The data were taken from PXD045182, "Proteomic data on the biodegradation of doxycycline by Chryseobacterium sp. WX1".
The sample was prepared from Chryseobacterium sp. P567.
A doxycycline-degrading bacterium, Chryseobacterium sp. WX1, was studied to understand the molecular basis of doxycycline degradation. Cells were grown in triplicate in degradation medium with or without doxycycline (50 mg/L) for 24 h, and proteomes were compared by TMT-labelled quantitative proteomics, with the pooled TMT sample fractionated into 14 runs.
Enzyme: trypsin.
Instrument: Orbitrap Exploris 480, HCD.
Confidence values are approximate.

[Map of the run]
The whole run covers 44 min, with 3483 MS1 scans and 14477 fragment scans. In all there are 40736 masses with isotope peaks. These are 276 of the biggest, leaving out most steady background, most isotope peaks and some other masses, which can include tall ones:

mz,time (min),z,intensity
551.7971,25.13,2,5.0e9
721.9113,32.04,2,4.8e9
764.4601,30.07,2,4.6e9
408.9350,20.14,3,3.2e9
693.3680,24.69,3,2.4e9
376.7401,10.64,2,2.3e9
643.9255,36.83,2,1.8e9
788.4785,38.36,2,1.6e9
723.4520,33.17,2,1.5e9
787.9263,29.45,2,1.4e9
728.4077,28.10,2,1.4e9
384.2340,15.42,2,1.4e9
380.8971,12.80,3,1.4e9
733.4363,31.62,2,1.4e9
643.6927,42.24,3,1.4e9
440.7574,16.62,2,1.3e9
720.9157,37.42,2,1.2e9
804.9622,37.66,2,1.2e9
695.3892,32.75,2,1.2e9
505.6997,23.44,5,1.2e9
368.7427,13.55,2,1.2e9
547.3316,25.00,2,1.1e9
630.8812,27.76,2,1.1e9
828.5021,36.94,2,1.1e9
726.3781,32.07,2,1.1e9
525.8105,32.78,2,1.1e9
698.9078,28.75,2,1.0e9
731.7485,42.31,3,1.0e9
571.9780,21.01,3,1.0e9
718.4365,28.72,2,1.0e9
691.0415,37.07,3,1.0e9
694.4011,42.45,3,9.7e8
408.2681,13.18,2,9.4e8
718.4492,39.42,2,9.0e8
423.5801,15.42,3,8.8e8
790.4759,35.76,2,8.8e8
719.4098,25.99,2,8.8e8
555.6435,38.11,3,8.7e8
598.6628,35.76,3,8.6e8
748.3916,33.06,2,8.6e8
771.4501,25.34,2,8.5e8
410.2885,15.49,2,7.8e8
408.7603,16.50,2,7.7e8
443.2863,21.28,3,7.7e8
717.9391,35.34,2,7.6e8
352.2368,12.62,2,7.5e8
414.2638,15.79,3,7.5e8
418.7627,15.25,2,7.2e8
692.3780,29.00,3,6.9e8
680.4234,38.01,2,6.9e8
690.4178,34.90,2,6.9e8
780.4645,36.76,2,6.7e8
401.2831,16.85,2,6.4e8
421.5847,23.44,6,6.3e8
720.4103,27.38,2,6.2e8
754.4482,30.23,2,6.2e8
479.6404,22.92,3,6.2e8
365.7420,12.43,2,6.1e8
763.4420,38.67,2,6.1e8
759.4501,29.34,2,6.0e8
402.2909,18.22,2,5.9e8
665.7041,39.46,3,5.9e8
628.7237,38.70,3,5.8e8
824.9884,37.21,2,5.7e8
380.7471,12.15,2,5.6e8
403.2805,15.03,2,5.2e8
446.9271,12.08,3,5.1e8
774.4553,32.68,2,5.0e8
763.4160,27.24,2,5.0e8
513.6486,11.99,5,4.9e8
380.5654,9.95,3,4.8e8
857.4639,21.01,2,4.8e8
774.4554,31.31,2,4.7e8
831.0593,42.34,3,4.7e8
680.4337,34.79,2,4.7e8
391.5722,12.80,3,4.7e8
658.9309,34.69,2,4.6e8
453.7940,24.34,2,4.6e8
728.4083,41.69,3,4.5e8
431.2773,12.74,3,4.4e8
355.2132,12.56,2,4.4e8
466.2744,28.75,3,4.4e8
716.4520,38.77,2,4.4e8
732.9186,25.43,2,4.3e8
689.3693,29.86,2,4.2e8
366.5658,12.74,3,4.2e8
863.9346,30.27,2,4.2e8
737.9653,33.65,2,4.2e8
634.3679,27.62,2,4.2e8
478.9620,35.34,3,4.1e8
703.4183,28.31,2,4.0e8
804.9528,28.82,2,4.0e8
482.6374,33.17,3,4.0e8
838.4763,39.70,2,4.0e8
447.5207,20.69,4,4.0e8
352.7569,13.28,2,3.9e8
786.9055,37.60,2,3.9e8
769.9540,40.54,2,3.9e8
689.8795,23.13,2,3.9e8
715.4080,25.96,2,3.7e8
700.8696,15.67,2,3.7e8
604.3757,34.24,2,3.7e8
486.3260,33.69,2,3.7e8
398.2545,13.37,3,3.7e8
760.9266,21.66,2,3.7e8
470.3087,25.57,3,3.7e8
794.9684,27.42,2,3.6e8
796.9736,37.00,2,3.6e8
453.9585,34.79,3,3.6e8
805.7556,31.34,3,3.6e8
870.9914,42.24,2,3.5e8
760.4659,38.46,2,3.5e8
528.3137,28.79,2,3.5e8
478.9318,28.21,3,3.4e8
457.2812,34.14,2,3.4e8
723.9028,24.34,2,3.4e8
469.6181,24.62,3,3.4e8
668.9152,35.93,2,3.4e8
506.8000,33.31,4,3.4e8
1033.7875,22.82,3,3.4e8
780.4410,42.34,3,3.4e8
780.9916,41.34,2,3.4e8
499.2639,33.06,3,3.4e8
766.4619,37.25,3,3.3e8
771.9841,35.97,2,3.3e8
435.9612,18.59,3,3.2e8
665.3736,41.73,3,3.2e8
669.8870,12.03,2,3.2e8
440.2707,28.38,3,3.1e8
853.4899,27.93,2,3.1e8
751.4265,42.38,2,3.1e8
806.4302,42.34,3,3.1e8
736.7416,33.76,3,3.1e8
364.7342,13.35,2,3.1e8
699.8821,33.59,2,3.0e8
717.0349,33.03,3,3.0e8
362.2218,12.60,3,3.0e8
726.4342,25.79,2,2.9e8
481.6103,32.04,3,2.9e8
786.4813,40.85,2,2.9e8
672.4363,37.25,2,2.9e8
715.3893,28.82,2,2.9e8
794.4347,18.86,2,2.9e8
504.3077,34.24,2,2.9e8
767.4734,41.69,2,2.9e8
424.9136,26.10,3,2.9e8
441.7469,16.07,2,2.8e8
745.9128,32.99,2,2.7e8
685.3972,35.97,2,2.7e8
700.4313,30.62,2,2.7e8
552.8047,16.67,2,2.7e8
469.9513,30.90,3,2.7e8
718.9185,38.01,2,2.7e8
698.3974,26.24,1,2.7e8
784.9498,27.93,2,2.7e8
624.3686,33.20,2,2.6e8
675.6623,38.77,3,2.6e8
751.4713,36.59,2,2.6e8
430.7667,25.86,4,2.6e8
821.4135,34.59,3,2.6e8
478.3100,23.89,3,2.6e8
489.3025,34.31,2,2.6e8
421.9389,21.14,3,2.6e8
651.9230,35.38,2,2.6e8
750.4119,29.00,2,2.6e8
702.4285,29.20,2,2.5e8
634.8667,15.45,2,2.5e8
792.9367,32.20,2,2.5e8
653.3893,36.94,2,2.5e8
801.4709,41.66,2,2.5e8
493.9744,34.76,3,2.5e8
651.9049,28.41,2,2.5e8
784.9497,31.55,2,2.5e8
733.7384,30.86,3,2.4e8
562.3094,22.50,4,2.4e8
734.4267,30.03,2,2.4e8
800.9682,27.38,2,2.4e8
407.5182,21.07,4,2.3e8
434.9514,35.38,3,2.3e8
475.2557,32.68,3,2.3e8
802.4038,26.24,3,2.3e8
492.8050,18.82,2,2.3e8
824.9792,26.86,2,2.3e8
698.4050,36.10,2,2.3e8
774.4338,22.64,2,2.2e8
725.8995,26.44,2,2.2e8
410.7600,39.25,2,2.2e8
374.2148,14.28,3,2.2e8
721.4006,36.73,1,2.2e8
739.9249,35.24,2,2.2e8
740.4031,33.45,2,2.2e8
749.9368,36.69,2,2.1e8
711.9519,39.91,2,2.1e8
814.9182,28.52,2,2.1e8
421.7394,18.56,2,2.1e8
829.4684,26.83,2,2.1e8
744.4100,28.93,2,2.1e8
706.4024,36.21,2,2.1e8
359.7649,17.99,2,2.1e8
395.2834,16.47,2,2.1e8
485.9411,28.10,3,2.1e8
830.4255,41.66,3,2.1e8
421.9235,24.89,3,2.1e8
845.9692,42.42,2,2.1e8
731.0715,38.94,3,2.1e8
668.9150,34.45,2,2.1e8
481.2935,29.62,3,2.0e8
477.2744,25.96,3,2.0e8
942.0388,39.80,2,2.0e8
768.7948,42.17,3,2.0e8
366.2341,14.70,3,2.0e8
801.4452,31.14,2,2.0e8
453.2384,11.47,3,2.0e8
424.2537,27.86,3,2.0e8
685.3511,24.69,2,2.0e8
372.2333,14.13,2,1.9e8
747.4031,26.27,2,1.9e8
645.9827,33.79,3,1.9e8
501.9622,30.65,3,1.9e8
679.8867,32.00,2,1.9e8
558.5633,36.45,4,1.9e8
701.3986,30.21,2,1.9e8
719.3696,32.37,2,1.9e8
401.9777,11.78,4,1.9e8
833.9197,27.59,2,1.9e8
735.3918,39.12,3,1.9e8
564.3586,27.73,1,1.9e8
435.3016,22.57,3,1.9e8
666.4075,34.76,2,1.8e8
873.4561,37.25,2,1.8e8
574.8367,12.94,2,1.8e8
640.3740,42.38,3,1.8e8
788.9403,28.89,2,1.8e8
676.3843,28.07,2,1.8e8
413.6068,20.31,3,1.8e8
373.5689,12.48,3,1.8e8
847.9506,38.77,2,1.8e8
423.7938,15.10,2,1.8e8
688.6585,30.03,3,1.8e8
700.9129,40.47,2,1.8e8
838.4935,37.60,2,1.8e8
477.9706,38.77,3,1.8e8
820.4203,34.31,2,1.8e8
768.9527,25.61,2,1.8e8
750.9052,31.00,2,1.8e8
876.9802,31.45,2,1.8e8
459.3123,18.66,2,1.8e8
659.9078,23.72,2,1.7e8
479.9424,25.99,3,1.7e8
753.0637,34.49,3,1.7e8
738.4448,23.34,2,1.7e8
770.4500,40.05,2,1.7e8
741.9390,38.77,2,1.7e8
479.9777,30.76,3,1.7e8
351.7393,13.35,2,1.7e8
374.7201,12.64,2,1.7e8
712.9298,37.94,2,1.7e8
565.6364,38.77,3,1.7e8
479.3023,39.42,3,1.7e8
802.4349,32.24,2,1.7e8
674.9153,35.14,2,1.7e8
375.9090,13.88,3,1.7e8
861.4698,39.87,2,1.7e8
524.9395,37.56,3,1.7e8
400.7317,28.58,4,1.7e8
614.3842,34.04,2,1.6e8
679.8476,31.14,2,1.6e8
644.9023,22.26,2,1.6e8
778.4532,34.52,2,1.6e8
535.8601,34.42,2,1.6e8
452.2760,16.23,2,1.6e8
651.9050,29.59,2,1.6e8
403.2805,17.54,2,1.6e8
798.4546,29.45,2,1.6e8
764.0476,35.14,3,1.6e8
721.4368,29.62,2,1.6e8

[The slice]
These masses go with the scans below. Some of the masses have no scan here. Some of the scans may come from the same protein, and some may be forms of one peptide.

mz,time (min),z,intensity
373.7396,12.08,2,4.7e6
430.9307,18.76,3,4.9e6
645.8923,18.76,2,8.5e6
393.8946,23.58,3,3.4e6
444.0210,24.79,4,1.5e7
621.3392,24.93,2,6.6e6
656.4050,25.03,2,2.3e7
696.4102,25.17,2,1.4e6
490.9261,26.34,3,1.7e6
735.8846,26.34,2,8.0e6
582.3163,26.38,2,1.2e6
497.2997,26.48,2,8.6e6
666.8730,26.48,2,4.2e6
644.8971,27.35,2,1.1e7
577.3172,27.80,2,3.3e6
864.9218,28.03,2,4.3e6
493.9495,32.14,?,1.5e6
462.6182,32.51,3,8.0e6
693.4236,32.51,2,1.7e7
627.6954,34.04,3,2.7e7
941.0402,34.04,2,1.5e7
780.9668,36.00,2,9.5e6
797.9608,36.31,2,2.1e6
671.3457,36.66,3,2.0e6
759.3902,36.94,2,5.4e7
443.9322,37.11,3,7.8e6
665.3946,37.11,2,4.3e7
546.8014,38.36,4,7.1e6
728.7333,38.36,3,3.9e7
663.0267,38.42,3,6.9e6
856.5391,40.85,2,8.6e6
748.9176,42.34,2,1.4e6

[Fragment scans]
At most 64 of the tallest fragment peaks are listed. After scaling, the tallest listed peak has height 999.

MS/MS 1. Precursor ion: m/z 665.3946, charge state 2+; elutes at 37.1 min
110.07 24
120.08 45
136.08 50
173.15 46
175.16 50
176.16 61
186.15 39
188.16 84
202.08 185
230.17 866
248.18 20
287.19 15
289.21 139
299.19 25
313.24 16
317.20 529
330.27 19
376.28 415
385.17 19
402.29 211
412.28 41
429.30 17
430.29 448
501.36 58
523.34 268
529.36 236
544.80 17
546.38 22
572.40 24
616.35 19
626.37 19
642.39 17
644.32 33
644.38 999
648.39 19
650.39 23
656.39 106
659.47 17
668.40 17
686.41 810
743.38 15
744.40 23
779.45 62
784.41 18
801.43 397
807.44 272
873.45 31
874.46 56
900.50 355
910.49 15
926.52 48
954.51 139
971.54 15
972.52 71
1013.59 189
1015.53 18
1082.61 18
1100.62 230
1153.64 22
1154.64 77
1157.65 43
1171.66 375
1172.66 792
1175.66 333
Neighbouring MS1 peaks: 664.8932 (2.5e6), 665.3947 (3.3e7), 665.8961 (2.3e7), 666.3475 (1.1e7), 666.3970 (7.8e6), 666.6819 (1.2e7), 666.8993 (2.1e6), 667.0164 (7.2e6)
Matched peaks: {"F immonium": 120.08, "Y immonium": 136.08, "whole tag": 230.17, "a1": 289.21, "b1": 317.20, "y1": 376.28, "a2": 402.29, "b2-H2O": 412.28, "b2": 430.29, "a3": 501.36, "y2": 523.34, "b3": 529.36, "b4-H2O": 626.37, "b4": 644.38, "prec-H2O^2": 656.39, "y3-H2O": 668.40, "y3": 686.41, "a5": 779.45, "y4-NH3": 784.41, "y4": 801.43, "b5": 807.44, "y5": 900.50, "a6": 926.52, "b6": 954.51, "y6": 1013.59}
Best candidate: [TMT6plex]-SIVDYFK[TMT6plex], 0.99
Protein: DUF3828 domain-containing protein (EU348_08765, A0A411DLK9, Chryseobacterium indologenes)

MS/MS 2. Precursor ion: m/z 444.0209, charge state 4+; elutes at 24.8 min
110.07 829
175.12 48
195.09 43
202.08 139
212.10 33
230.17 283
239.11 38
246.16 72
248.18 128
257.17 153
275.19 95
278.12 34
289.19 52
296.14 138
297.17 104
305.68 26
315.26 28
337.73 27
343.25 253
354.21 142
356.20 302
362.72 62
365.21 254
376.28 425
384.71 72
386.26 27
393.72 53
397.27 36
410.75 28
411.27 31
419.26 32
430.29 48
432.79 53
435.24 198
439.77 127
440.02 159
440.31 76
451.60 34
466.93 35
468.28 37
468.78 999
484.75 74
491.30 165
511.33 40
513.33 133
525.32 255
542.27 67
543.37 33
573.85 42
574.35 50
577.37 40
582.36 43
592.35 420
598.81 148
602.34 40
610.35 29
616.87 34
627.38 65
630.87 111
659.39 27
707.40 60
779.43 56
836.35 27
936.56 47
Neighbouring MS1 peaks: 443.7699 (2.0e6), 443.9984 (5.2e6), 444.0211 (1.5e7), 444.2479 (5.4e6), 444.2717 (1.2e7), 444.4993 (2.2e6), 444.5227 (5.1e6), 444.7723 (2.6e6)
Matched peaks: {"H immonium": 110.07, "int(PN)": 212.10, "whole tag": 230.17, "y2^2": 257.17, "y3-NH3^2": 305.68, "b2^2": 337.73, "y4-NH3^2": 354.21, "y4^2": 362.72, "y1": 376.28, "y5-NH3^2": 410.75, "b3^2": 411.27, "y5^2": 419.26, "prec-NH3^4": 439.77, "prec-NH3^4+i": 440.02, "b4^2": 468.78, "y2": 513.33, "b5^2": 525.32, "b6^2": 573.85, "y3-NH3": 610.35, "y3": 627.38, "b7^2": 630.87, "y4-NH3": 707.40, "b4": 936.56}
Best candidate: [TMT6plex]-K[TMT6plex]SFDLPNHK[TMT6plex], 0.99
Protein: Insulinase family protein (EG352_10860, A0AAD0YVX6, Chryseobacterium indologenes)

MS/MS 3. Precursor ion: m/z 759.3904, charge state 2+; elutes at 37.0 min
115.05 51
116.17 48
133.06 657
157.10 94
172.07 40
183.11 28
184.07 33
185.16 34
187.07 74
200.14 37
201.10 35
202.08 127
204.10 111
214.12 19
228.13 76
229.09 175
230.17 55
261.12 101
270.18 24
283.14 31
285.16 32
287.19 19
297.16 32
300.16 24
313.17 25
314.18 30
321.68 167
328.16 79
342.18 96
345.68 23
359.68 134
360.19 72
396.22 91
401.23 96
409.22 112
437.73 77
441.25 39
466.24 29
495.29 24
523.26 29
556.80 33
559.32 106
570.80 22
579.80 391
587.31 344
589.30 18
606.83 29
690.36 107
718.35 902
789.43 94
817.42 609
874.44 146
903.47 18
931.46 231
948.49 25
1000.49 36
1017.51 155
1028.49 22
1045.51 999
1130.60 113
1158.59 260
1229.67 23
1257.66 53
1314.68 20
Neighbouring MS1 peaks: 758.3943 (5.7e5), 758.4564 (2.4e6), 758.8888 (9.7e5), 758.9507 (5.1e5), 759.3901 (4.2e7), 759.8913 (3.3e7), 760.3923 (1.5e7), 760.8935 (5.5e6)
Matched peaks: {"y1-H2O": 115.05, "y1": 133.06, "int(VG)": 157.10, "int(GN)": 172.07, "y2-NH3": 187.07, "int(NL-CO)": 200.14, "y2": 204.10, "int(VGG)": 214.12, "int(NL)": 228.13, "int(GGN)": 229.09, "whole tag": 230.17, "y3": 261.12, "int(LVG)": 270.18, "int(GNL)": 285.16, "b1": 287.19, "int(VGGN)": 328.16, "y4-H2O": 342.18, "y4": 360.19, "b2": 401.23, "a3": 559.32, "b3": 587.31, "a4": 690.36, "b4": 718.35, "a5": 789.43, "b5": 817.42, "b6": 874.44, "a7": 903.47, "b7": 931.46, "a8": 1017.51, "b8-NH3": 1028.49, "b8": 1045.51, "a9": 1130.60, "b9": 1158.59, "a10": 1229.67, "b10": 1257.66, "b11": 1314.68}
Best candidate: [TMT6plex]-GNWMVGGNLVGAN, 0.99
Protein: Porin family protein (EU348_06480, A0A411DKF3, Chryseobacterium indologenes)

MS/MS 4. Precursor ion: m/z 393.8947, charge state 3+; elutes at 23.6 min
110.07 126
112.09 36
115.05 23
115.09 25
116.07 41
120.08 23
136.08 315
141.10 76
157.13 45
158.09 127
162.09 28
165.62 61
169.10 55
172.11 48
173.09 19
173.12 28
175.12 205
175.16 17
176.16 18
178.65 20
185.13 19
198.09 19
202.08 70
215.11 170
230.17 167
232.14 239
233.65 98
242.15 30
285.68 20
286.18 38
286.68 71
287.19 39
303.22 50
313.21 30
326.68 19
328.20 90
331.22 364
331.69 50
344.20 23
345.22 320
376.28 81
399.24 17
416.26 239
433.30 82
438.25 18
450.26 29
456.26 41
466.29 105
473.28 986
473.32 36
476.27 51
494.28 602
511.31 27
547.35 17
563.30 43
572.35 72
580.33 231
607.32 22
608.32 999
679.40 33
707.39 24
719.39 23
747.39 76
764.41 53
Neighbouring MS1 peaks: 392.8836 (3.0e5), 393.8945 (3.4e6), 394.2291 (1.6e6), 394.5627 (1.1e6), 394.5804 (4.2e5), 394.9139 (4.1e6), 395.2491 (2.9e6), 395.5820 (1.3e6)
Matched peaks: {"R-NH3 immonium": 112.09, "Y immonium": 136.08, "int(AL-CO)": 157.13, "y1-NH3": 158.09, "y3^2": 173.12, "y1": 175.12, "int(AL)": 185.13, "y2-NH3": 215.11, "whole tag": 230.17, "y2": 232.14, "int(GAL)": 242.15, "a1": 303.22, "y3-NH3": 328.20, "b1": 331.22, "y3": 345.22, "y4-NH3": 399.24, "y4": 416.26, "y5-NH3": 456.26, "a2": 466.29, "y5": 473.28, "b2-H2O": 476.27, "b2": 494.28, "y6": 572.35, "a3": 580.33, "b3": 608.32, "a4": 679.40, "b4": 707.39, "b5-NH3": 747.39, "b5": 764.41}
Best candidate: [TMT6plex]-TYNVGALGR, 0.99
Protein: Porin family protein (EU348_06480, A0A411DKF3, Chryseobacterium indologenes)

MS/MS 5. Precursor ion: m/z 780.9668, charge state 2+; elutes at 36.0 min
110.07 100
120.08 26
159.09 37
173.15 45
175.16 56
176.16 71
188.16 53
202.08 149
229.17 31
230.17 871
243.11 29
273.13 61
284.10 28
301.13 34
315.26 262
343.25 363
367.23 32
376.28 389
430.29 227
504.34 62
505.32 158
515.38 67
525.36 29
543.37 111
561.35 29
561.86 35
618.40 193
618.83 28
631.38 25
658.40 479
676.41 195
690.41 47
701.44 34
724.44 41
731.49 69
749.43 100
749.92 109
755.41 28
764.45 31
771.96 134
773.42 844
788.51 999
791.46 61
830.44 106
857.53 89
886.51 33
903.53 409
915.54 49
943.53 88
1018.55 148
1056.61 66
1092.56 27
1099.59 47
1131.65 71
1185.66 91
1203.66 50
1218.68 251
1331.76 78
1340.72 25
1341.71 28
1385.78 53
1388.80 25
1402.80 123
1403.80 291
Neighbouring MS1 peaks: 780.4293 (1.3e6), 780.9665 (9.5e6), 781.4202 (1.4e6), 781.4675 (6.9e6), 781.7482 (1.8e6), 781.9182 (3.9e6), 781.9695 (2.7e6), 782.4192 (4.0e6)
Matched peaks: {"whole tag": 230.17, "a1": 315.26, "b1": 343.25, "y1": 376.28, "b2": 430.29, "y2": 505.32, "a3": 515.38, "b3-H2O": 525.36, "b3": 543.37, "y3": 618.40, "b4": 658.40, "y4": 731.49, "b5-H2O": 755.41, "prec-H2O^2": 771.96, "b5": 773.42, "y5": 788.51, "b6": 830.44, "y6-NH3": 886.51, "y6": 903.53, "a7": 915.54, "b7": 943.53, "y7": 1018.55, "b8": 1056.61, "y8": 1131.65, "b9": 1185.66, "y9": 1218.68}
Best candidate: [TMT6plex]-ISIDN[Deamidated]GILEK[TMT6plex], 0.99
Protein: mannose-1-phosphate guanylyltransferase (EU348_18925, A0A411DU89, Chryseobacterium indologenes)

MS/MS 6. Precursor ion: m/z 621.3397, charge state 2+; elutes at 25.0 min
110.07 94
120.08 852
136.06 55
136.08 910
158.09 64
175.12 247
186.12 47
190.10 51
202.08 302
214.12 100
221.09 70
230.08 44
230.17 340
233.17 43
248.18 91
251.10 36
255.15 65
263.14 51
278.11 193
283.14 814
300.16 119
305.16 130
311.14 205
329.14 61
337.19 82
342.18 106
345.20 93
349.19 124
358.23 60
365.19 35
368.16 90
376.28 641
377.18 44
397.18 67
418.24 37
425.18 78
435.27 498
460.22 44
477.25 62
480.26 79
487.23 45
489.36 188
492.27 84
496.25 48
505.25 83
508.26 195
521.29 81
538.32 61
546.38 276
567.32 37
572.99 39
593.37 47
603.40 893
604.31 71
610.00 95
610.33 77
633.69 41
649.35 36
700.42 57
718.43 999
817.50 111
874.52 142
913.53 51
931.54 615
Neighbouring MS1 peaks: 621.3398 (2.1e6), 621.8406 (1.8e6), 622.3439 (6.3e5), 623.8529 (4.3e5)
Matched peaks: {"F immonium": 120.08, "Y immonium": 136.08, "int(GGV)": 214.12, "int(YG)": 221.09, "int(DGG)": 230.08, "whole tag": 230.17, "int(YGG)": 278.11, "a2": 283.14, "b2": 311.14, "int(GGVD)": 329.14, "b3": 368.16, "y1": 376.28, "int(YGGV)": 377.18, "a4": 397.18, "b4": 425.18, "y2": 489.36, "y3": 546.38, "y4": 603.40, "y5-H2O": 700.42, "y5": 718.43, "y6": 817.50, "y7": 874.52, "y8-H2O": 913.53, "y8": 931.54}
Best candidate: FYGGVDGGLK[TMT6plex], 0.99
Protein: TonB-dependent receptor (EU348_00040, A0A411DH30, Chryseobacterium indologenes)

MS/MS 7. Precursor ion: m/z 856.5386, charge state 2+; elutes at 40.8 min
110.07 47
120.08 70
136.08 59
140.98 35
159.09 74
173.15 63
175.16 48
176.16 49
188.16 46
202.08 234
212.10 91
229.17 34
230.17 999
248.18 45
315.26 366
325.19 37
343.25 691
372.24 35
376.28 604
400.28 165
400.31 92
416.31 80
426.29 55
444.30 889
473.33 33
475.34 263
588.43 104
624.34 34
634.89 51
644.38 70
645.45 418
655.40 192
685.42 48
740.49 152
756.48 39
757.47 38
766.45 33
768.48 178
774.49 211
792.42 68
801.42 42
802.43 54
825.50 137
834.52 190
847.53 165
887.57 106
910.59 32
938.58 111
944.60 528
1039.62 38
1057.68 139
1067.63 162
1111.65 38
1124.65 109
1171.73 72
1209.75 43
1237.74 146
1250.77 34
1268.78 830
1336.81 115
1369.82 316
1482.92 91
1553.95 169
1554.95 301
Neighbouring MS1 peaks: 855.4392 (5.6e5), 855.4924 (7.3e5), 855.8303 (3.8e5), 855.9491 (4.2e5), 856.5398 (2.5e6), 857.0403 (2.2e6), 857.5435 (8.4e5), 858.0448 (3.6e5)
Matched peaks: {"int(PN)": 212.10, "whole tag": 230.17, "a1": 315.26, "int(PNI)": 325.19, "b1": 343.25, "y1": 376.28, "a2": 416.31, "b2-H2O": 426.29, "b2": 444.30, "y2": 475.34, "y3": 588.43, "int(PNIGLE)": 624.34, "y10^2": 634.89, "y4": 645.45, "b4": 655.40, "y11^2": 685.42, "a5": 740.49, "y5-H2O": 756.48, "y5-NH3": 757.47, "b5": 768.48, "y5": 774.49, "b6": 825.50, "prec-H2O^2": 847.53, "y6": 887.57, "a7": 910.59, "b7": 938.58, "y7": 944.60, "y8": 1057.68, "b8": 1067.63, "b9": 1124.65, "y9": 1171.73, "a10": 1209.75, "b10": 1237.74, "y10-H2O": 1250.77, "y10": 1268.78, "b11": 1336.81, "y11": 1369.82}
Best candidate: [TMT6plex]-ITPNIGLEGLVK[TMT6plex], 0.99
Protein: Porin family protein (EU348_06480, A0A411DKF3, Chryseobacterium indologenes)

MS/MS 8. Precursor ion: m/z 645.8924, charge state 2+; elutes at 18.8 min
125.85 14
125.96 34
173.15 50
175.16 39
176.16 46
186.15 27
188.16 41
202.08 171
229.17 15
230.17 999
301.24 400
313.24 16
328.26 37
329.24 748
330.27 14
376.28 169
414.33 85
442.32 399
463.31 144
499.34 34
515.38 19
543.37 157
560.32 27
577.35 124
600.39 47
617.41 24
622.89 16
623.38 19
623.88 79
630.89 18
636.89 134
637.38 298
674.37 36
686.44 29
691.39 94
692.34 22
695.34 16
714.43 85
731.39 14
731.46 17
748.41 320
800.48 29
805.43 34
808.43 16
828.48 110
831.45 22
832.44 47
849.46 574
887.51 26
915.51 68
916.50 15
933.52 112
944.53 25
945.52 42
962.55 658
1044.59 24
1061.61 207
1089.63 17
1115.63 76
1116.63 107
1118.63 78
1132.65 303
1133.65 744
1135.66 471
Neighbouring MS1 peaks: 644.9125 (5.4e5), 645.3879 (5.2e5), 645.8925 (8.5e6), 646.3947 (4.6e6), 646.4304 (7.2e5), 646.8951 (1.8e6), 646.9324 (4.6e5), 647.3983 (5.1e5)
Matched peaks: {"whole tag": 230.17, "a1": 301.24, "b1": 329.24, "y1": 376.28, "a2": 414.33, "b2": 442.32, "y2": 463.31, "a3": 515.38, "b3": 543.37, "y3-NH3": 560.32, "y3": 577.35, "b4": 600.39, "prec-H2O^2": 636.89, "prec-NH3^2": 637.38, "y4-NH3": 674.37, "a5": 686.44, "y4": 691.39, "b5": 714.43, "y5-NH3": 731.39, "y5": 748.41, "a6": 800.48, "b6": 828.48, "y6-H2O": 831.45, "y6-NH3": 832.44, "y6": 849.46, "a7": 887.51, "b7": 915.51, "y7-H2O": 944.53, "y7-NH3": 945.52, "y7": 962.55}
Best candidate: [TMT6plex]-VITGNNSK[TMT6plex], 0.99
Protein: Ferric siderophore ABC transporter substrate-binding protein (EU348_18870, A0A411DS07, Chryseobacterium indologenes)

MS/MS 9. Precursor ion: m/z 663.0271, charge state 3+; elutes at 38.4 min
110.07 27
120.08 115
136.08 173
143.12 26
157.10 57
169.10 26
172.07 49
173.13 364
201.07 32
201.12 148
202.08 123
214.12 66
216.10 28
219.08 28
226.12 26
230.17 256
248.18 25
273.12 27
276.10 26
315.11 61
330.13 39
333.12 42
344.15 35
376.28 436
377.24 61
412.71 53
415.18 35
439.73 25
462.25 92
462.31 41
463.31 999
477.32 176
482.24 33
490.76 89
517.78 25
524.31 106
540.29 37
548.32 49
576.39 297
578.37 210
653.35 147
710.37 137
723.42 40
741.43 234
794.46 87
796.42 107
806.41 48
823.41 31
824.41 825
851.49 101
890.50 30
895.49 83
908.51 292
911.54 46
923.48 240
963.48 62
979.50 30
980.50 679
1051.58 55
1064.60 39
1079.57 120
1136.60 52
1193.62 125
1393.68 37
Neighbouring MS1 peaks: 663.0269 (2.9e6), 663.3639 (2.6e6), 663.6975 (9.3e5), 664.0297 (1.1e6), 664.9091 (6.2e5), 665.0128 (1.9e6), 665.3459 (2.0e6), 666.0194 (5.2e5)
Matched peaks: {"F immonium": 120.08, "int(VG)": 157.10, "int(GN)": 172.07, "int(SI-CO)": 173.13, "int(MS-H2O)": 201.07, "int(SI)": 201.12, "int(NV)": 214.12, "int(MS)": 219.08, "whole tag": 230.17, "int(GMS)": 276.10, "int(GGMS)": 333.12, "y1": 376.28, "b1": 377.24, "y2": 463.31, "b2": 524.31, "y3": 576.39, "b3": 653.35, "b4": 710.37, "y5": 794.46, "a5": 796.42, "b5-H2O": 806.41, "b5": 824.41, "y6": 851.49, "y7-H2O": 890.50, "a6": 895.49, "y7": 908.51, "b6": 923.48, "b7-NH3": 963.48, "b7": 980.50, "a8": 1051.58, "y9": 1064.60, "b8": 1079.57, "b9": 1136.60, "b10": 1193.62, "b12-H2O": 1393.68}
Best candidate: [TMT6plex]-FFEGNVGVGGMSISK[TMT6plex], 0.99
Protein: Porin family protein (EU348_06480, A0A411DKF3, Chryseobacterium indologenes)

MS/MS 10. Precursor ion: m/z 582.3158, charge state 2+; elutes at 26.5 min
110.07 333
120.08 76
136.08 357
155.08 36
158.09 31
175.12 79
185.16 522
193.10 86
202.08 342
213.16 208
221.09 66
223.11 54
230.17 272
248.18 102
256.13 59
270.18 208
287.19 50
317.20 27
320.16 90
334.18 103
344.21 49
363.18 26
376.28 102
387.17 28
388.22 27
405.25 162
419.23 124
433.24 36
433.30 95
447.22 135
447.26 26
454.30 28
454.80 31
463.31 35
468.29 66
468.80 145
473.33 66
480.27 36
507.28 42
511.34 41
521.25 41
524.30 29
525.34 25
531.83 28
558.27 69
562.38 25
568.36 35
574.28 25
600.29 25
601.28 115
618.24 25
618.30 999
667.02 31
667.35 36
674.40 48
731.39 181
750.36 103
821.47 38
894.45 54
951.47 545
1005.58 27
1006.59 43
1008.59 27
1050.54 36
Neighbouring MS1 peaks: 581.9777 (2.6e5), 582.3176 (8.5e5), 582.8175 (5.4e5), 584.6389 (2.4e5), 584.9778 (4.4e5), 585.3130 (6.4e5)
Matched peaks: {"Y immonium": 136.08, "int(PG)": 155.08, "y1-NH3": 158.09, "y1": 175.12, "a2": 185.16, "int(GY-CO)": 193.10, "b2": 213.16, "int(GY)": 221.09, "int(PGT)": 256.13, "b3": 270.18, "int(VGY)": 320.16, "int(GYI)": 334.18, "y3": 363.18, "int(PGTM)": 387.17, "a4": 405.25, "b4": 433.24, "y5": 521.25, "y6-H2O": 600.29, "y6-NH3": 601.28, "y6": 618.30, "y7": 731.39, "y8": 894.45, "y9": 951.47, "y10": 1050.54}
Best candidate: LVGYIPGTMGR, 0.99
Protein: Ferric siderophore ABC transporter substrate-binding protein (EU348_18870, A0A411DS07, Chryseobacterium indologenes)

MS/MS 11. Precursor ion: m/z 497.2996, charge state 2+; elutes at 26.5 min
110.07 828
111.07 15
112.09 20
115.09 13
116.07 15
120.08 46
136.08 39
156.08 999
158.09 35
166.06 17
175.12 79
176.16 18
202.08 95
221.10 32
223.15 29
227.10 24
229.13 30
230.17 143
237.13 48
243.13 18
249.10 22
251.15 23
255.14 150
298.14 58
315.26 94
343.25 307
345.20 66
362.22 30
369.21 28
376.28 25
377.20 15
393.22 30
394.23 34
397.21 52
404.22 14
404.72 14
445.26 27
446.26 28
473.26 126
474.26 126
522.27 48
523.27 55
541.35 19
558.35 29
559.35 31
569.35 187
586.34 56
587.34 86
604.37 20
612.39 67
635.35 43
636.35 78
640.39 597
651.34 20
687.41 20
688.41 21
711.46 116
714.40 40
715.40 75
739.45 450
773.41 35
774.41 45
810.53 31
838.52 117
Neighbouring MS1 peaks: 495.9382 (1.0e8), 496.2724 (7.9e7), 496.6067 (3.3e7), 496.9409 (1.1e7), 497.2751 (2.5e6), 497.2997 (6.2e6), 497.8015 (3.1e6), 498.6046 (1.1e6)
Matched peaks: {"H immonium": 110.07, "y1": 156.08, "int(PE)": 227.10, "whole tag": 230.17, "y2-H2O": 237.13, "y2": 255.14, "int(PEA)": 298.14, "a1": 315.26, "b1": 343.25, "int(PEAV)": 397.21, "a3": 541.35, "b3": 569.35, "a4": 612.39, "b4": 640.39, "y6": 651.34, "a5": 711.46, "b5": 739.45, "a6": 810.53, "b6": 838.52}
Best candidate: [TMT6plex]-LPEAVVH, 0.90
Protein: YchF/TatD family DNA exonuclease (EU348_14450, A0A411DPN8, Chryseobacterium indologenes)

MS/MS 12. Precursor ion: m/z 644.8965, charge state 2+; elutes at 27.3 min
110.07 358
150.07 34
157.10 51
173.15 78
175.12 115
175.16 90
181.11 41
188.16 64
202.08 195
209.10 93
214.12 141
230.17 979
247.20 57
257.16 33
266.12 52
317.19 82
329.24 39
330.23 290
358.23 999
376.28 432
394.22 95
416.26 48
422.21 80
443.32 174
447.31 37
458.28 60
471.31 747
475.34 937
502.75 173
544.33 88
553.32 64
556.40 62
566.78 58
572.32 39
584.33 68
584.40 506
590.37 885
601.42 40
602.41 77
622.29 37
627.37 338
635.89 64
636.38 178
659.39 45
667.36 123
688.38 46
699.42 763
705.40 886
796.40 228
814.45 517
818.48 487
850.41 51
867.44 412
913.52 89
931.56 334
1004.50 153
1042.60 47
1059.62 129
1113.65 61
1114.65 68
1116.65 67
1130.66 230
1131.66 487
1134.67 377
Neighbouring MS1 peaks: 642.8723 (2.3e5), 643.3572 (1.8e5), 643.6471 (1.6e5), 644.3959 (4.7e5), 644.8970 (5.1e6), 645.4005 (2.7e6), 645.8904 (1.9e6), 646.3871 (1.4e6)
Matched peaks: {"whole tag": 230.17, "a1": 330.23, "b1": 358.23, "y1": 376.28, "a2": 443.32, "b2": 471.31, "y2": 475.34, "a3": 556.40, "b3": 584.40, "y3": 590.37, "prec-H2O^2": 635.89, "prec-NH3^2": 636.38, "y4-NH3": 688.38, "b4": 699.42, "y4": 705.40, "b5": 814.45, "y5": 818.48, "b6": 913.52, "y6": 931.56}
Best candidate: [TMT6plex]-QIIN[Deamidated]DVK[TMT6plex], 0.99
Protein: Porin family protein (EU348_06480, A0A411DKF3, Chryseobacterium indologenes)

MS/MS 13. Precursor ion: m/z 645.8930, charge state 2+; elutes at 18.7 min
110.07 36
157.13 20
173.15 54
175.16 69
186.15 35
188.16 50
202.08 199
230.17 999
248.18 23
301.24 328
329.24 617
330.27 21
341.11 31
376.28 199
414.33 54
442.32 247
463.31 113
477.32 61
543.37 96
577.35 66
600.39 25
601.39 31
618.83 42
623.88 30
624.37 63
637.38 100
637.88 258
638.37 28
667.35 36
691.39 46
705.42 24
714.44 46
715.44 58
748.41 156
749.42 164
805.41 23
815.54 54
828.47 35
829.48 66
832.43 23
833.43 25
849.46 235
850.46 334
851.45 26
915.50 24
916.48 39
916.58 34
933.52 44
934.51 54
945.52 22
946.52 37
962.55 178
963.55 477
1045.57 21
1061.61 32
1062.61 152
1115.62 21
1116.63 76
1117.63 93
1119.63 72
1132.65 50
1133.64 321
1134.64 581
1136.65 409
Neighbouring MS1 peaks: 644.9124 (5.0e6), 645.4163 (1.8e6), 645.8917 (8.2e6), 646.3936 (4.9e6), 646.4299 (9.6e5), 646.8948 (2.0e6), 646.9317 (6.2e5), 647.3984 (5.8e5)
Same precursor as scan 8 and at about the same time. The peaks in common include that scan's b6, y1, y2, y3, y4, y5, y6 and y7.
Matched peaks: {"whole tag": 230.17, "a1": 301.24, "b1": 329.24, "y1": 376.28, "a2": 414.33, "b2": 442.32, "y2": 463.31, "b3": 543.37, "y3": 577.35, "b4": 600.39, "prec-NH3^2": 637.38, "y4": 691.39, "b5": 714.44, "y5": 748.41, "b6": 828.47, "y6-NH3": 832.43, "y6": 849.46, "y7-NH3": 945.52, "y7": 962.55}
Best candidate: [TMT6plex]-VITGNNSK[TMT6plex], 0.99
Protein: Ferric siderophore ABC transporter substrate-binding protein (EU348_18870, A0A411DS07, Chryseobacterium indologenes)

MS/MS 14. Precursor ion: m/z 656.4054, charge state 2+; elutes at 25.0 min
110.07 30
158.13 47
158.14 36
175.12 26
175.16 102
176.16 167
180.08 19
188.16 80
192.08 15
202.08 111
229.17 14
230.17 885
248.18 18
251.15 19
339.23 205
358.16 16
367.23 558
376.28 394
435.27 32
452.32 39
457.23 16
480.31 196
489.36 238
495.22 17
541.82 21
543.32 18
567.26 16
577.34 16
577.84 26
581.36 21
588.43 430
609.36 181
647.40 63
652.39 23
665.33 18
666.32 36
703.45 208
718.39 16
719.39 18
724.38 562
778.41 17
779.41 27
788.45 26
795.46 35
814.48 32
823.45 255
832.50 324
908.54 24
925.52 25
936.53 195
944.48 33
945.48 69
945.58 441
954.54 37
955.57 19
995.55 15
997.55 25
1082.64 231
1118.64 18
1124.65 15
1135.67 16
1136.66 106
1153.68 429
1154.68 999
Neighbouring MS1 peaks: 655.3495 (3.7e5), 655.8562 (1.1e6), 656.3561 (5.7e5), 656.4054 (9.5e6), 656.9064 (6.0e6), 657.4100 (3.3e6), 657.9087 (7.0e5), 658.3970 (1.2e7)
Matched peaks: {"H immonium": 110.07, "whole tag": 230.17, "a1": 339.23, "int(LED)": 358.16, "b1": 367.23, "y1": 376.28, "a2": 452.32, "int(LEDV)": 457.23, "b2": 480.31, "y2": 489.36, "a3": 581.36, "y3": 588.43, "b3": 609.36, "prec-H2O^2": 647.40, "y4": 703.45, "b4": 724.38, "a5": 795.46, "y5-H2O": 814.48, "b5": 823.45, "y5": 832.50, "a6": 908.54, "b6": 936.53, "y6": 945.58}
Best candidate: [TMT6plex]-HLEDVIK[TMT6plex], 0.99
Protein: YchF/TatD family DNA exonuclease (EU348_14450, A0A411DPN8, Chryseobacterium indologenes)

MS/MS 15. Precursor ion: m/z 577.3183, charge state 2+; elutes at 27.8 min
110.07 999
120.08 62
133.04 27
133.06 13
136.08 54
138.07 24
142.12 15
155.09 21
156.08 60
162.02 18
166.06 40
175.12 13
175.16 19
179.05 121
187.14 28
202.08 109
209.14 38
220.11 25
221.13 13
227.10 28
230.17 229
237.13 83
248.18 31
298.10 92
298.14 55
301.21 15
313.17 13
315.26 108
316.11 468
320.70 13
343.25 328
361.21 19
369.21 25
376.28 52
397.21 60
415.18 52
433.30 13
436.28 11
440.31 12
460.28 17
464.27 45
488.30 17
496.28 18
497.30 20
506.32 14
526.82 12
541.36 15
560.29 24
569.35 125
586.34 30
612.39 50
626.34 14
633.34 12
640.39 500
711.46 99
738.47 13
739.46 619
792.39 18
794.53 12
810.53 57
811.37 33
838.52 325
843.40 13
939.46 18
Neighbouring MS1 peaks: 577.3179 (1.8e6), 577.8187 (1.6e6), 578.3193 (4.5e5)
Relative to scan 11, the neutral mass is about 160.04 Da heavier. Shared peaks include that scan's b1, b3, b4, b5 and b6. Shifted by that mass: scan 11's y1 to 316.11 (y2 here), y2 to 415.18 (y3 here), y6 to 811.37 (y7 here).
Matched peaks: {"H immonium": 110.07, "C(cam) immonium": 133.04, "y1": 179.05, "int(VH-CO)": 209.14, "int(PE)": 227.10, "whole tag": 230.17, "int(VH)": 237.13, "y2-H2O": 298.10, "int(PEA)": 298.14, "a1": 315.26, "y2": 316.11, "b1": 343.25, "int(PEAV)": 397.21, "y3": 415.18, "b2": 440.31, "b7^2": 488.30, "int(PEAVV)": 496.28, "a3": 541.36, "b3": 569.35, "a4": 612.39, "int(PEAVVH)": 633.34, "b4": 640.39, "a5": 711.46, "b5": 739.46, "a6": 810.53, "y7": 811.37, "b6": 838.52}
Best candidate: [TMT6plex]-LPEAVVHC[Carbamidomethyl], 0.90
Protein: YchF/TatD family DNA exonuclease (EU348_14450, A0A411DPN8, Chryseobacterium indologenes)

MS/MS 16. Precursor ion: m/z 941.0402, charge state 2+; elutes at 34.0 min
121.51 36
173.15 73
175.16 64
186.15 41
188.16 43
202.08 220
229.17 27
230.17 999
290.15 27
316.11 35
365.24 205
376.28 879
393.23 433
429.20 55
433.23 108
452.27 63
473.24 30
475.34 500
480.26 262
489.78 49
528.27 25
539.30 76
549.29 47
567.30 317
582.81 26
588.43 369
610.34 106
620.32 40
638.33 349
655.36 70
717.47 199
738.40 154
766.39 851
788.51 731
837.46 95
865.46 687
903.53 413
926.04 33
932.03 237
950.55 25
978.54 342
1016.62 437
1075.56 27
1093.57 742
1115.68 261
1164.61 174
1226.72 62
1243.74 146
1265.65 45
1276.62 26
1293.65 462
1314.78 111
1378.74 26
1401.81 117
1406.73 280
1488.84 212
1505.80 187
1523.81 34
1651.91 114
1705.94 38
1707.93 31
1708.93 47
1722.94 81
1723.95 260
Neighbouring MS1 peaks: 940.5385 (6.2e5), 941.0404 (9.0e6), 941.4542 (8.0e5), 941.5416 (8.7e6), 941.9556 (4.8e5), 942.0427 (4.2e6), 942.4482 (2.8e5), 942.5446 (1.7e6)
Matched peaks: {"whole tag": 230.17, "int(DAE)": 316.11, "a1": 365.24, "y1": 376.28, "b1": 393.23, "int(IDAE)": 429.20, "y6^2": 452.27, "y2": 475.34, "b2": 480.26, "y3": 588.43, "a4": 610.34, "b4-H2O": 620.32, "b4": 638.33, "y4": 717.47, "a5": 738.40, "b5": 766.39, "y5": 788.51, "a6": 837.46, "b6": 865.46, "y6": 903.53, "prec-H2O^2": 932.03, "a7": 950.55, "b7": 978.54, "y7": 1016.62, "b8-H2O": 1075.56, "b8": 1093.57, "y8": 1115.68, "b9": 1164.61, "y9-NH3": 1226.72, "y9": 1243.74, "a10": 1265.65, "b10-NH3": 1276.62, "b10": 1293.65, "a11": 1378.74, "y11": 1401.81, "b11": 1406.73, "y12": 1488.84, "b12": 1505.80}
Best candidate: [TMT6plex]-YSGTQVIDAEIVK[TMT6plex], 0.99
Protein: DUF1232 domain-containing protein (EU348_06575, A0A411DKH3, Chryseobacterium indologenes)

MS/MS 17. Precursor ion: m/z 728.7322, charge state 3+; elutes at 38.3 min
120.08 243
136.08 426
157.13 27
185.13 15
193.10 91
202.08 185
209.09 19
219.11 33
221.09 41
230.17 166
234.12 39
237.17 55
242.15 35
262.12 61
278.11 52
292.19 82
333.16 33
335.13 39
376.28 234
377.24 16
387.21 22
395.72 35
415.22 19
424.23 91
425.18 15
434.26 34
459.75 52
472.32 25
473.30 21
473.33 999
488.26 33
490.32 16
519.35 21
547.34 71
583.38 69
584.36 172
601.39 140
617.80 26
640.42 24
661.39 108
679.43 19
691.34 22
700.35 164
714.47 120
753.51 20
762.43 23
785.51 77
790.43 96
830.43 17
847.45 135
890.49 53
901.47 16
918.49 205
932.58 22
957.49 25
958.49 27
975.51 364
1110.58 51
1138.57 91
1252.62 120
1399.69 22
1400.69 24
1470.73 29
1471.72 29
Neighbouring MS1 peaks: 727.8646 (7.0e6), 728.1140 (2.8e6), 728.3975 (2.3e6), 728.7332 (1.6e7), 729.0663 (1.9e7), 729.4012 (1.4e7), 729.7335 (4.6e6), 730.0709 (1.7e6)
Matched peaks: {"F immonium": 120.08, "Y immonium": 136.08, "int(AI-CO)": 157.13, "int(AI)": 185.13, "int(GY-CO)": 193.10, "int(FA)": 219.11, "int(GY)": 221.09, "whole tag": 230.17, "int(NF-CO)": 234.12, "y2^2": 237.17, "int(IQ)": 242.15, "int(NF)": 262.12, "int(YN)": 278.11, "int(NFA)": 333.16, "int(GYN)": 335.13, "y1": 376.28, "b1": 377.24, "int(YNF)": 425.18, "b2": 434.26, "y2": 473.33, "a3": 519.35, "b3": 547.34, "y3-H2O": 583.38, "y3-NH3": 584.36, "y3": 601.39, "b4": 661.39, "y4": 714.47, "a5": 762.43, "y5": 785.51, "b5": 790.43, "b6-NH3": 830.43, "b6": 847.45, "a7": 890.49, "b7-NH3": 901.47, "b7": 918.49, "y6": 932.58, "b8-H2O": 957.49, "b8-NH3": 958.49, "b8": 975.51, "a9": 1110.58, "b9": 1138.57, "b10": 1252.62, "b11": 1399.69, "b11+i": 1400.69, "b12": 1470.73, "b12+i": 1471.72}
Best candidate: [TMT6plex]-FGLNEGAGYNFAIQPK[TMT6plex], 0.99
Protein: Porin family protein (EU348_06480, A0A411DKF3, Chryseobacterium indologenes)

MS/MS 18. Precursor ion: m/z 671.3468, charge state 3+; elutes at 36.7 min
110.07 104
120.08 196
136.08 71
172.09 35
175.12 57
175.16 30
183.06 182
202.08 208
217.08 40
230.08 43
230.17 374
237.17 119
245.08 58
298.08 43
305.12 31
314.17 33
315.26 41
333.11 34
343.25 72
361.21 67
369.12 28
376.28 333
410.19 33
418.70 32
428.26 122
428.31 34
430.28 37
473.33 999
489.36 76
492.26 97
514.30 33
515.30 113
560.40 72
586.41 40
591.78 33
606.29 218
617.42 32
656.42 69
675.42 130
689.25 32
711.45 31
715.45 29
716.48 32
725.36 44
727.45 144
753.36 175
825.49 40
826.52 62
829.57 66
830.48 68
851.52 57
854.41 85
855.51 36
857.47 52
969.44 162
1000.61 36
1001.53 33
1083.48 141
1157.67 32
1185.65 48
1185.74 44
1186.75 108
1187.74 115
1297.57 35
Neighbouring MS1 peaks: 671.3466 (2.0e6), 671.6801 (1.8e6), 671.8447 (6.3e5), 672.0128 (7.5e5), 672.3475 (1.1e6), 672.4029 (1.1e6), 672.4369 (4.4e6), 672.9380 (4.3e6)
Matched peaks: {"F immonium": 120.08, "int(TD)": 217.08, "int(DN)": 230.08, "whole tag": 230.17, "y2^2": 237.17, "int(DE)": 245.08, "b1": 361.21, "y1": 376.28, "y2": 473.33, "y3": 586.41, "b3": 606.29, "y4": 715.45, "a4": 725.36, "b4": 753.36, "y5": 830.48, "b5": 854.41, "b6": 969.44, "b7": 1083.48, "b9": 1297.57}
Best candidate: [TMT6plex]-MMNFTDNVDEIPK[TMT6plex], 0.99
Protein: Ubiquinone biosynthesis protein (AOB46_05645, A0A0N0IXM5, Chryseobacterium indologenes)

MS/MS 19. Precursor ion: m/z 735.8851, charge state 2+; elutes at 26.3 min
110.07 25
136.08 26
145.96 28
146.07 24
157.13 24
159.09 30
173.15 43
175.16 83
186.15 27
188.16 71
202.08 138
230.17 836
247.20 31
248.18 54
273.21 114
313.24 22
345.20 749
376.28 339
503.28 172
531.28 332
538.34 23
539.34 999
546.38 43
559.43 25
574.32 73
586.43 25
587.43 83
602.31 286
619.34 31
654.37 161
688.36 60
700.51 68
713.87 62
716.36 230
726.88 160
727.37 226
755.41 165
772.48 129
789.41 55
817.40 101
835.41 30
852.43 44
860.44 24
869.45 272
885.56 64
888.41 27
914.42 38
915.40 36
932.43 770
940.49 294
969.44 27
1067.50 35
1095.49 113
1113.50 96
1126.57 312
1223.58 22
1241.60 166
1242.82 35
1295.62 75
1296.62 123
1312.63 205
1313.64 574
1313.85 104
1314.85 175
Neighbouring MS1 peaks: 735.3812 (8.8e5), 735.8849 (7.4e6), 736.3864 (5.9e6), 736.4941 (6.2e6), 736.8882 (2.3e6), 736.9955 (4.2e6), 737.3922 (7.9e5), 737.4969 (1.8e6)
Matched peaks: {"Y immonium": 136.08, "W immonium": 159.09, "whole tag": 230.17, "b1": 345.20, "y1": 376.28, "a2": 503.28, "b2": 531.28, "y2": 539.34, "a3": 574.32, "b3": 602.31, "y3": 654.37, "a4": 688.36, "b4": 716.36, "prec-H2O^2": 726.88, "prec-NH3^2": 727.37, "y4": 755.41, "a5": 789.41, "b5": 817.40, "y5-NH3": 852.43, "y5": 869.45, "b6-H2O": 914.42, "b6-NH3": 915.40, "b6": 932.43, "y6": 940.49, "a7": 1067.50, "b7": 1095.49, "y7": 1126.57}
Best candidate: [TMT6plex]-DWANTDYK[TMT6plex], 0.99
Protein: a variant or close relative of Insulinase family protein (EG352_10860, A0AAD0YVX6, Chryseobacterium indologenes)

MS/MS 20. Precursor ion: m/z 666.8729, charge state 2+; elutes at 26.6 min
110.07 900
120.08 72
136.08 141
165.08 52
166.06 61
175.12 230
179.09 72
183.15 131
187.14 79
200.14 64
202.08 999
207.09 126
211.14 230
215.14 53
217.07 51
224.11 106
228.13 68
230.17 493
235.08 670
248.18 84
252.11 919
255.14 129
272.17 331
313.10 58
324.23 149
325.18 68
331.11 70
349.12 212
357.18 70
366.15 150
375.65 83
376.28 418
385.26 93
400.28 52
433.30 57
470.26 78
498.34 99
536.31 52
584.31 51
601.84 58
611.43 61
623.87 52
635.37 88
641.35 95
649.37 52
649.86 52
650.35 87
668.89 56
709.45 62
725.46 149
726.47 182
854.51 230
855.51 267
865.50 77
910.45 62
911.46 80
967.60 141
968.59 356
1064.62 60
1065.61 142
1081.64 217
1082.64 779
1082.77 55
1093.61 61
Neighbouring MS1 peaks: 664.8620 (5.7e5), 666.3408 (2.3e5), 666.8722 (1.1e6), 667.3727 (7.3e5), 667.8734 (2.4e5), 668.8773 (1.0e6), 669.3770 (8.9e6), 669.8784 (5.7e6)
Matched peaks: {"H immonium": 110.07, "y1": 175.12, "int(IP-CO)": 183.15, "int(NI-CO)": 200.14, "int(IP)": 211.14, "a2": 224.11, "int(NI)": 228.13, "b2-NH3": 235.08, "b2": 252.11, "y2-NH3": 255.14, "y2": 272.17, "int(LIP)": 324.23, "b3-NH3": 349.12, "int(NIE)": 357.18, "b3": 366.15, "y3": 385.26, "int(IENI)": 470.26, "y4": 498.34, "y5": 611.43, "y6": 725.46, "y7": 854.51, "y8": 967.60, "y9-NH3": 1064.62, "y9": 1081.64}
Best candidate: NHNIENILIPR, 0.99
Protein: Phosphoribosylglycinamide formyltransferase (purN, A0A411DLZ7, Chryseobacterium indologenes)

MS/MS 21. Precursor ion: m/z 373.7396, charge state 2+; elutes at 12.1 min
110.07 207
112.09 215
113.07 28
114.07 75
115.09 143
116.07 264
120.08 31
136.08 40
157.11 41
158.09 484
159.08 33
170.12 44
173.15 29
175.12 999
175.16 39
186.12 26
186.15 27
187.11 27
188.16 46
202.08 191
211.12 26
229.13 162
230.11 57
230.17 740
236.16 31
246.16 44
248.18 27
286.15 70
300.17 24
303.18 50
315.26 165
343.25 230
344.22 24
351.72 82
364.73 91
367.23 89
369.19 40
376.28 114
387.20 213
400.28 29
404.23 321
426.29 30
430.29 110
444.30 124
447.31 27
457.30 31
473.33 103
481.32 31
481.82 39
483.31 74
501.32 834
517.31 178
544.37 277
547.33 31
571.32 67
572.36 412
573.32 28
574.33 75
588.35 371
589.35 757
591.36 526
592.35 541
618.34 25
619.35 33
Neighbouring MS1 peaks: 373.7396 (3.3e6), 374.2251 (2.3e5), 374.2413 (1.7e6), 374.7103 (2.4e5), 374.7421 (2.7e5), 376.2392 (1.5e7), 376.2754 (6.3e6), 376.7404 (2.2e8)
Matched peaks: nothing assigned
Best candidate: no peptide assigned

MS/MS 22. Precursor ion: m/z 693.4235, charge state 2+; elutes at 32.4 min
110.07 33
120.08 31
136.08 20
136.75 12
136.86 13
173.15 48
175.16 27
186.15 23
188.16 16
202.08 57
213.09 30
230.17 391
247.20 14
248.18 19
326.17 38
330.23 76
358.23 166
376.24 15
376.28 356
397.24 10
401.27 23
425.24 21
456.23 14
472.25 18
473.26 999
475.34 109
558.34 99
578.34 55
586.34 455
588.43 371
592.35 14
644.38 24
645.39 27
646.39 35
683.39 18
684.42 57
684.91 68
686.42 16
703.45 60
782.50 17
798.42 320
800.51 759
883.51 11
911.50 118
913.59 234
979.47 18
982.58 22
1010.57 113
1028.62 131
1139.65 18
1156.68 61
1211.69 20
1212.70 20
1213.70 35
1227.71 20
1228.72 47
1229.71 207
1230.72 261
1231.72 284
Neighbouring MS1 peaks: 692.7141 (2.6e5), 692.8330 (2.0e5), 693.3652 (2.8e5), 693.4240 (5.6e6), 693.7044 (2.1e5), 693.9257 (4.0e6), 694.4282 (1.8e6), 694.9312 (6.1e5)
Matched peaks: {"int(PD)": 213.09, "whole tag": 230.17, "int(DIP)": 326.17, "a1": 330.23, "b1": 358.23, "y1": 376.28, "int(PDLV)": 425.24, "b2-NH3": 456.23, "b2": 473.26, "y2": 475.34, "a3": 558.34, "b3": 586.34, "y3": 588.43, "b4": 683.39, "prec-H2O^2": 684.42, "prec-NH3^2": 684.91, "y4-NH3": 686.42, "y4": 703.45, "y5-H2O": 782.50, "b5": 798.42, "y5": 800.51, "a6": 883.51, "b6": 911.50, "y6": 913.59, "a7": 982.58, "b7": 1010.57, "y7": 1028.62}
Best candidate: [TMT6plex]-QDIPDLVK[TMT6plex], 0.99
Protein: Esterase family protein (EU348_10560, A0A411DMK2, Chryseobacterium indologenes)

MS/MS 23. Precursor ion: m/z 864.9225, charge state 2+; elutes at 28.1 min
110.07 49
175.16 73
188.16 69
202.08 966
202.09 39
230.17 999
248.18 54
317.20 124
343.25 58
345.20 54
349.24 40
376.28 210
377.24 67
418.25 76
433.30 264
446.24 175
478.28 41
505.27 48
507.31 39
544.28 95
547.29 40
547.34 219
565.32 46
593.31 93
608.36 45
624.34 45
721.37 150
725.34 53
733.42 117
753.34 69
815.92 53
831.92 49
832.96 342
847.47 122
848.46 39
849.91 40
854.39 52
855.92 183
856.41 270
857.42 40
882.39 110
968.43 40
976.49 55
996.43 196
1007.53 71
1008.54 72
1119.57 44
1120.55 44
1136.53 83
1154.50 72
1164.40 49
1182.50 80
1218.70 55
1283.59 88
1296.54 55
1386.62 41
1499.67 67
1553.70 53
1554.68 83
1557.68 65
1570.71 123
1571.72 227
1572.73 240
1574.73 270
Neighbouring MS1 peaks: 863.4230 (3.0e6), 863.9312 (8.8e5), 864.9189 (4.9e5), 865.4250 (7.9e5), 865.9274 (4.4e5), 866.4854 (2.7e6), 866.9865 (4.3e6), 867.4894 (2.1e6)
Matched peaks: {"whole tag": 230.17, "b1": 317.20, "y1": 376.28, "a2": 418.25, "y2": 433.30, "b2": 446.24, "y3": 547.34, "a3": 565.32, "b3": 593.31, "a4": 725.34, "y4": 733.42, "b4": 753.34, "y5": 847.47, "a5": 854.39, "prec-H2O^2": 855.92, "prec-NH3^2": 856.41, "b5": 882.39, "a6": 968.43, "y6": 976.49, "b6": 996.43, "y7": 1136.53, "a7": 1154.50, "b7": 1182.50, "y8": 1283.59, "b8": 1296.54}
Best candidate: [TMT6plex]-SEFC[Carbamidomethyl]ENWNGK[TMT6plex], 0.99
Protein: Phosphoribosylglycinamide formyltransferase (purN, A0A411DLZ7, Chryseobacterium indologenes)

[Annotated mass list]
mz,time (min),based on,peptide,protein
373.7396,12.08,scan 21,unknown,-
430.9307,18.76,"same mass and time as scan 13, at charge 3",[TMT6plex]-VITGNNSK[TMT6plex],Ferric siderophore ABC transporter substrate-binding protein (A0A411DS07)
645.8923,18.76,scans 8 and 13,[TMT6plex]-VITGNNSK[TMT6plex],Ferric siderophore ABC transporter substrate-binding protein (A0A411DS07)
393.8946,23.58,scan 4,[TMT6plex]-TYNVGALGR,Porin family protein (A0A411DKF3)
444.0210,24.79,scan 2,[TMT6plex]-K[TMT6plex]SFDLPNHK[TMT6plex],Insulinase family protein (A0AAD0YVX6)
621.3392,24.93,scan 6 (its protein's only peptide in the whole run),FYGGVDGGLK[TMT6plex],TonB-dependent receptor (A0A411DH30) (rests on one peptide)
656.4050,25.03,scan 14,[TMT6plex]-HLEDVIK[TMT6plex],YchF/TatD family DNA exonuclease (A0A411DPN8)
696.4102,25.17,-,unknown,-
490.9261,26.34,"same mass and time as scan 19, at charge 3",[TMT6plex]-DWANTDYK[TMT6plex],a variant or close relative of Insulinase family protein (A0AAD0YVX6)
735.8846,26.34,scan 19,[TMT6plex]-DWANTDYK[TMT6plex],a variant or close relative of Insulinase family protein (A0AAD0YVX6)
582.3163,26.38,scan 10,LVGYIPGTMGR,Ferric siderophore ABC transporter substrate-binding protein (A0A411DS07)
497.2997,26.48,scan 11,[TMT6plex]-LPEAVVH,YchF/TatD family DNA exonuclease (A0A411DPN8)
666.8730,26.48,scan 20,NHNIENILIPR,purN
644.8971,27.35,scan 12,[TMT6plex]-QIIN[Deamidated]DVK[TMT6plex],Porin family protein (A0A411DKF3)
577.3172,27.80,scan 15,[TMT6plex]-LPEAVVHC[Carbamidomethyl],YchF/TatD family DNA exonuclease (A0A411DPN8)
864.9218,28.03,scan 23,[TMT6plex]-SEFC[Carbamidomethyl]ENWNGK[TMT6plex],purN
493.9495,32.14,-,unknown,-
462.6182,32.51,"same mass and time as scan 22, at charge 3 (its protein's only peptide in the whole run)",[TMT6plex]-QDIPDLVK[TMT6plex],Esterase family protein (A0A411DMK2) (rests on one peptide)
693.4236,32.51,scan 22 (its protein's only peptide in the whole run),[TMT6plex]-QDIPDLVK[TMT6plex],Esterase family protein (A0A411DMK2) (rests on one peptide)
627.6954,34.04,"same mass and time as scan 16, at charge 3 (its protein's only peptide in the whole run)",[TMT6plex]-YSGTQVIDAEIVK[TMT6plex],DUF1232 domain-containing protein (A0A411DKH3) (rests on one peptide)
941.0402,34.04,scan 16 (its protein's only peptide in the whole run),[TMT6plex]-YSGTQVIDAEIVK[TMT6plex],DUF1232 domain-containing protein (A0A411DKH3) (rests on one peptide)
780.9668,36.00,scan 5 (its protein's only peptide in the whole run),[TMT6plex]-ISIDN[Deamidated]GILEK[TMT6plex],mannose-1-phosphate guanylyltransferase (A0A411DU89) (rests on one peptide)
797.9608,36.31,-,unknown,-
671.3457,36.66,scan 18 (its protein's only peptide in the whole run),[TMT6plex]-MMNFTDNVDEIPK[TMT6plex],Ubiquinone biosynthesis protein (A0A0N0IXM5) (rests on one peptide)
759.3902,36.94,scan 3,[TMT6plex]-GNWMVGGNLVGAN,Porin family protein (A0A411DKF3)
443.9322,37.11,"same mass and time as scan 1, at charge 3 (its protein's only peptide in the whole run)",[TMT6plex]-SIVDYFK[TMT6plex],DUF3828 domain-containing protein (A0A411DLK9) (rests on one peptide)
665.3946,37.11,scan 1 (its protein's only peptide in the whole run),[TMT6plex]-SIVDYFK[TMT6plex],DUF3828 domain-containing protein (A0A411DLK9) (rests on one peptide)
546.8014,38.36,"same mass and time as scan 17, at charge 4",[TMT6plex]-FGLNEGAGYNFAIQPK[TMT6plex],Porin family protein (A0A411DKF3)
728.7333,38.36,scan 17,[TMT6plex]-FGLNEGAGYNFAIQPK[TMT6plex],Porin family protein (A0A411DKF3)
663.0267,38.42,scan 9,[TMT6plex]-FFEGNVGVGGMSISK[TMT6plex],Porin family protein (A0A411DKF3)
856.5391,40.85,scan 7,[TMT6plex]-ITPNIGLEGLVK[TMT6plex],Porin family protein (A0A411DKF3)
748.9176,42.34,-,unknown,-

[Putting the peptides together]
- Scans 2 and 19: 2 peptides of Insulinase family protein (EG352_10860, A0AAD0YVX6, Chryseobacterium indologenes) or of its close relatives.
- Scans 3, 4, 7, 9, 12 and 17: 6 peptides of Porin family protein (EU348_06480, A0A411DKF3, Chryseobacterium indologenes). These scans cover residues 26-54, 84-92, 112-126, 146-157 and 190-196 of its 196 residues.
- Scans 8, 10 and 13: 2 peptides of Ferric siderophore ABC transporter substrate-binding protein (EU348_18870, A0A411DS07, Chryseobacterium indologenes). These scans cover residues 117-124 and 216-226 of its 296 residues.
- Scans 11, 14 and 15: 3 peptides of YchF/TatD family DNA exonuclease (EU348_14450, A0A411DPN8, Chryseobacterium indologenes). These scans cover residues 150-157 and 189-195 of its 261 residues.
- Scans 20 and 23: 2 peptides of Phosphoribosylglycinamide formyltransferase (purN, A0A411DLZ7, Chryseobacterium indologenes). These scans cover residues 49-59 and 89-98 of its 188 residues.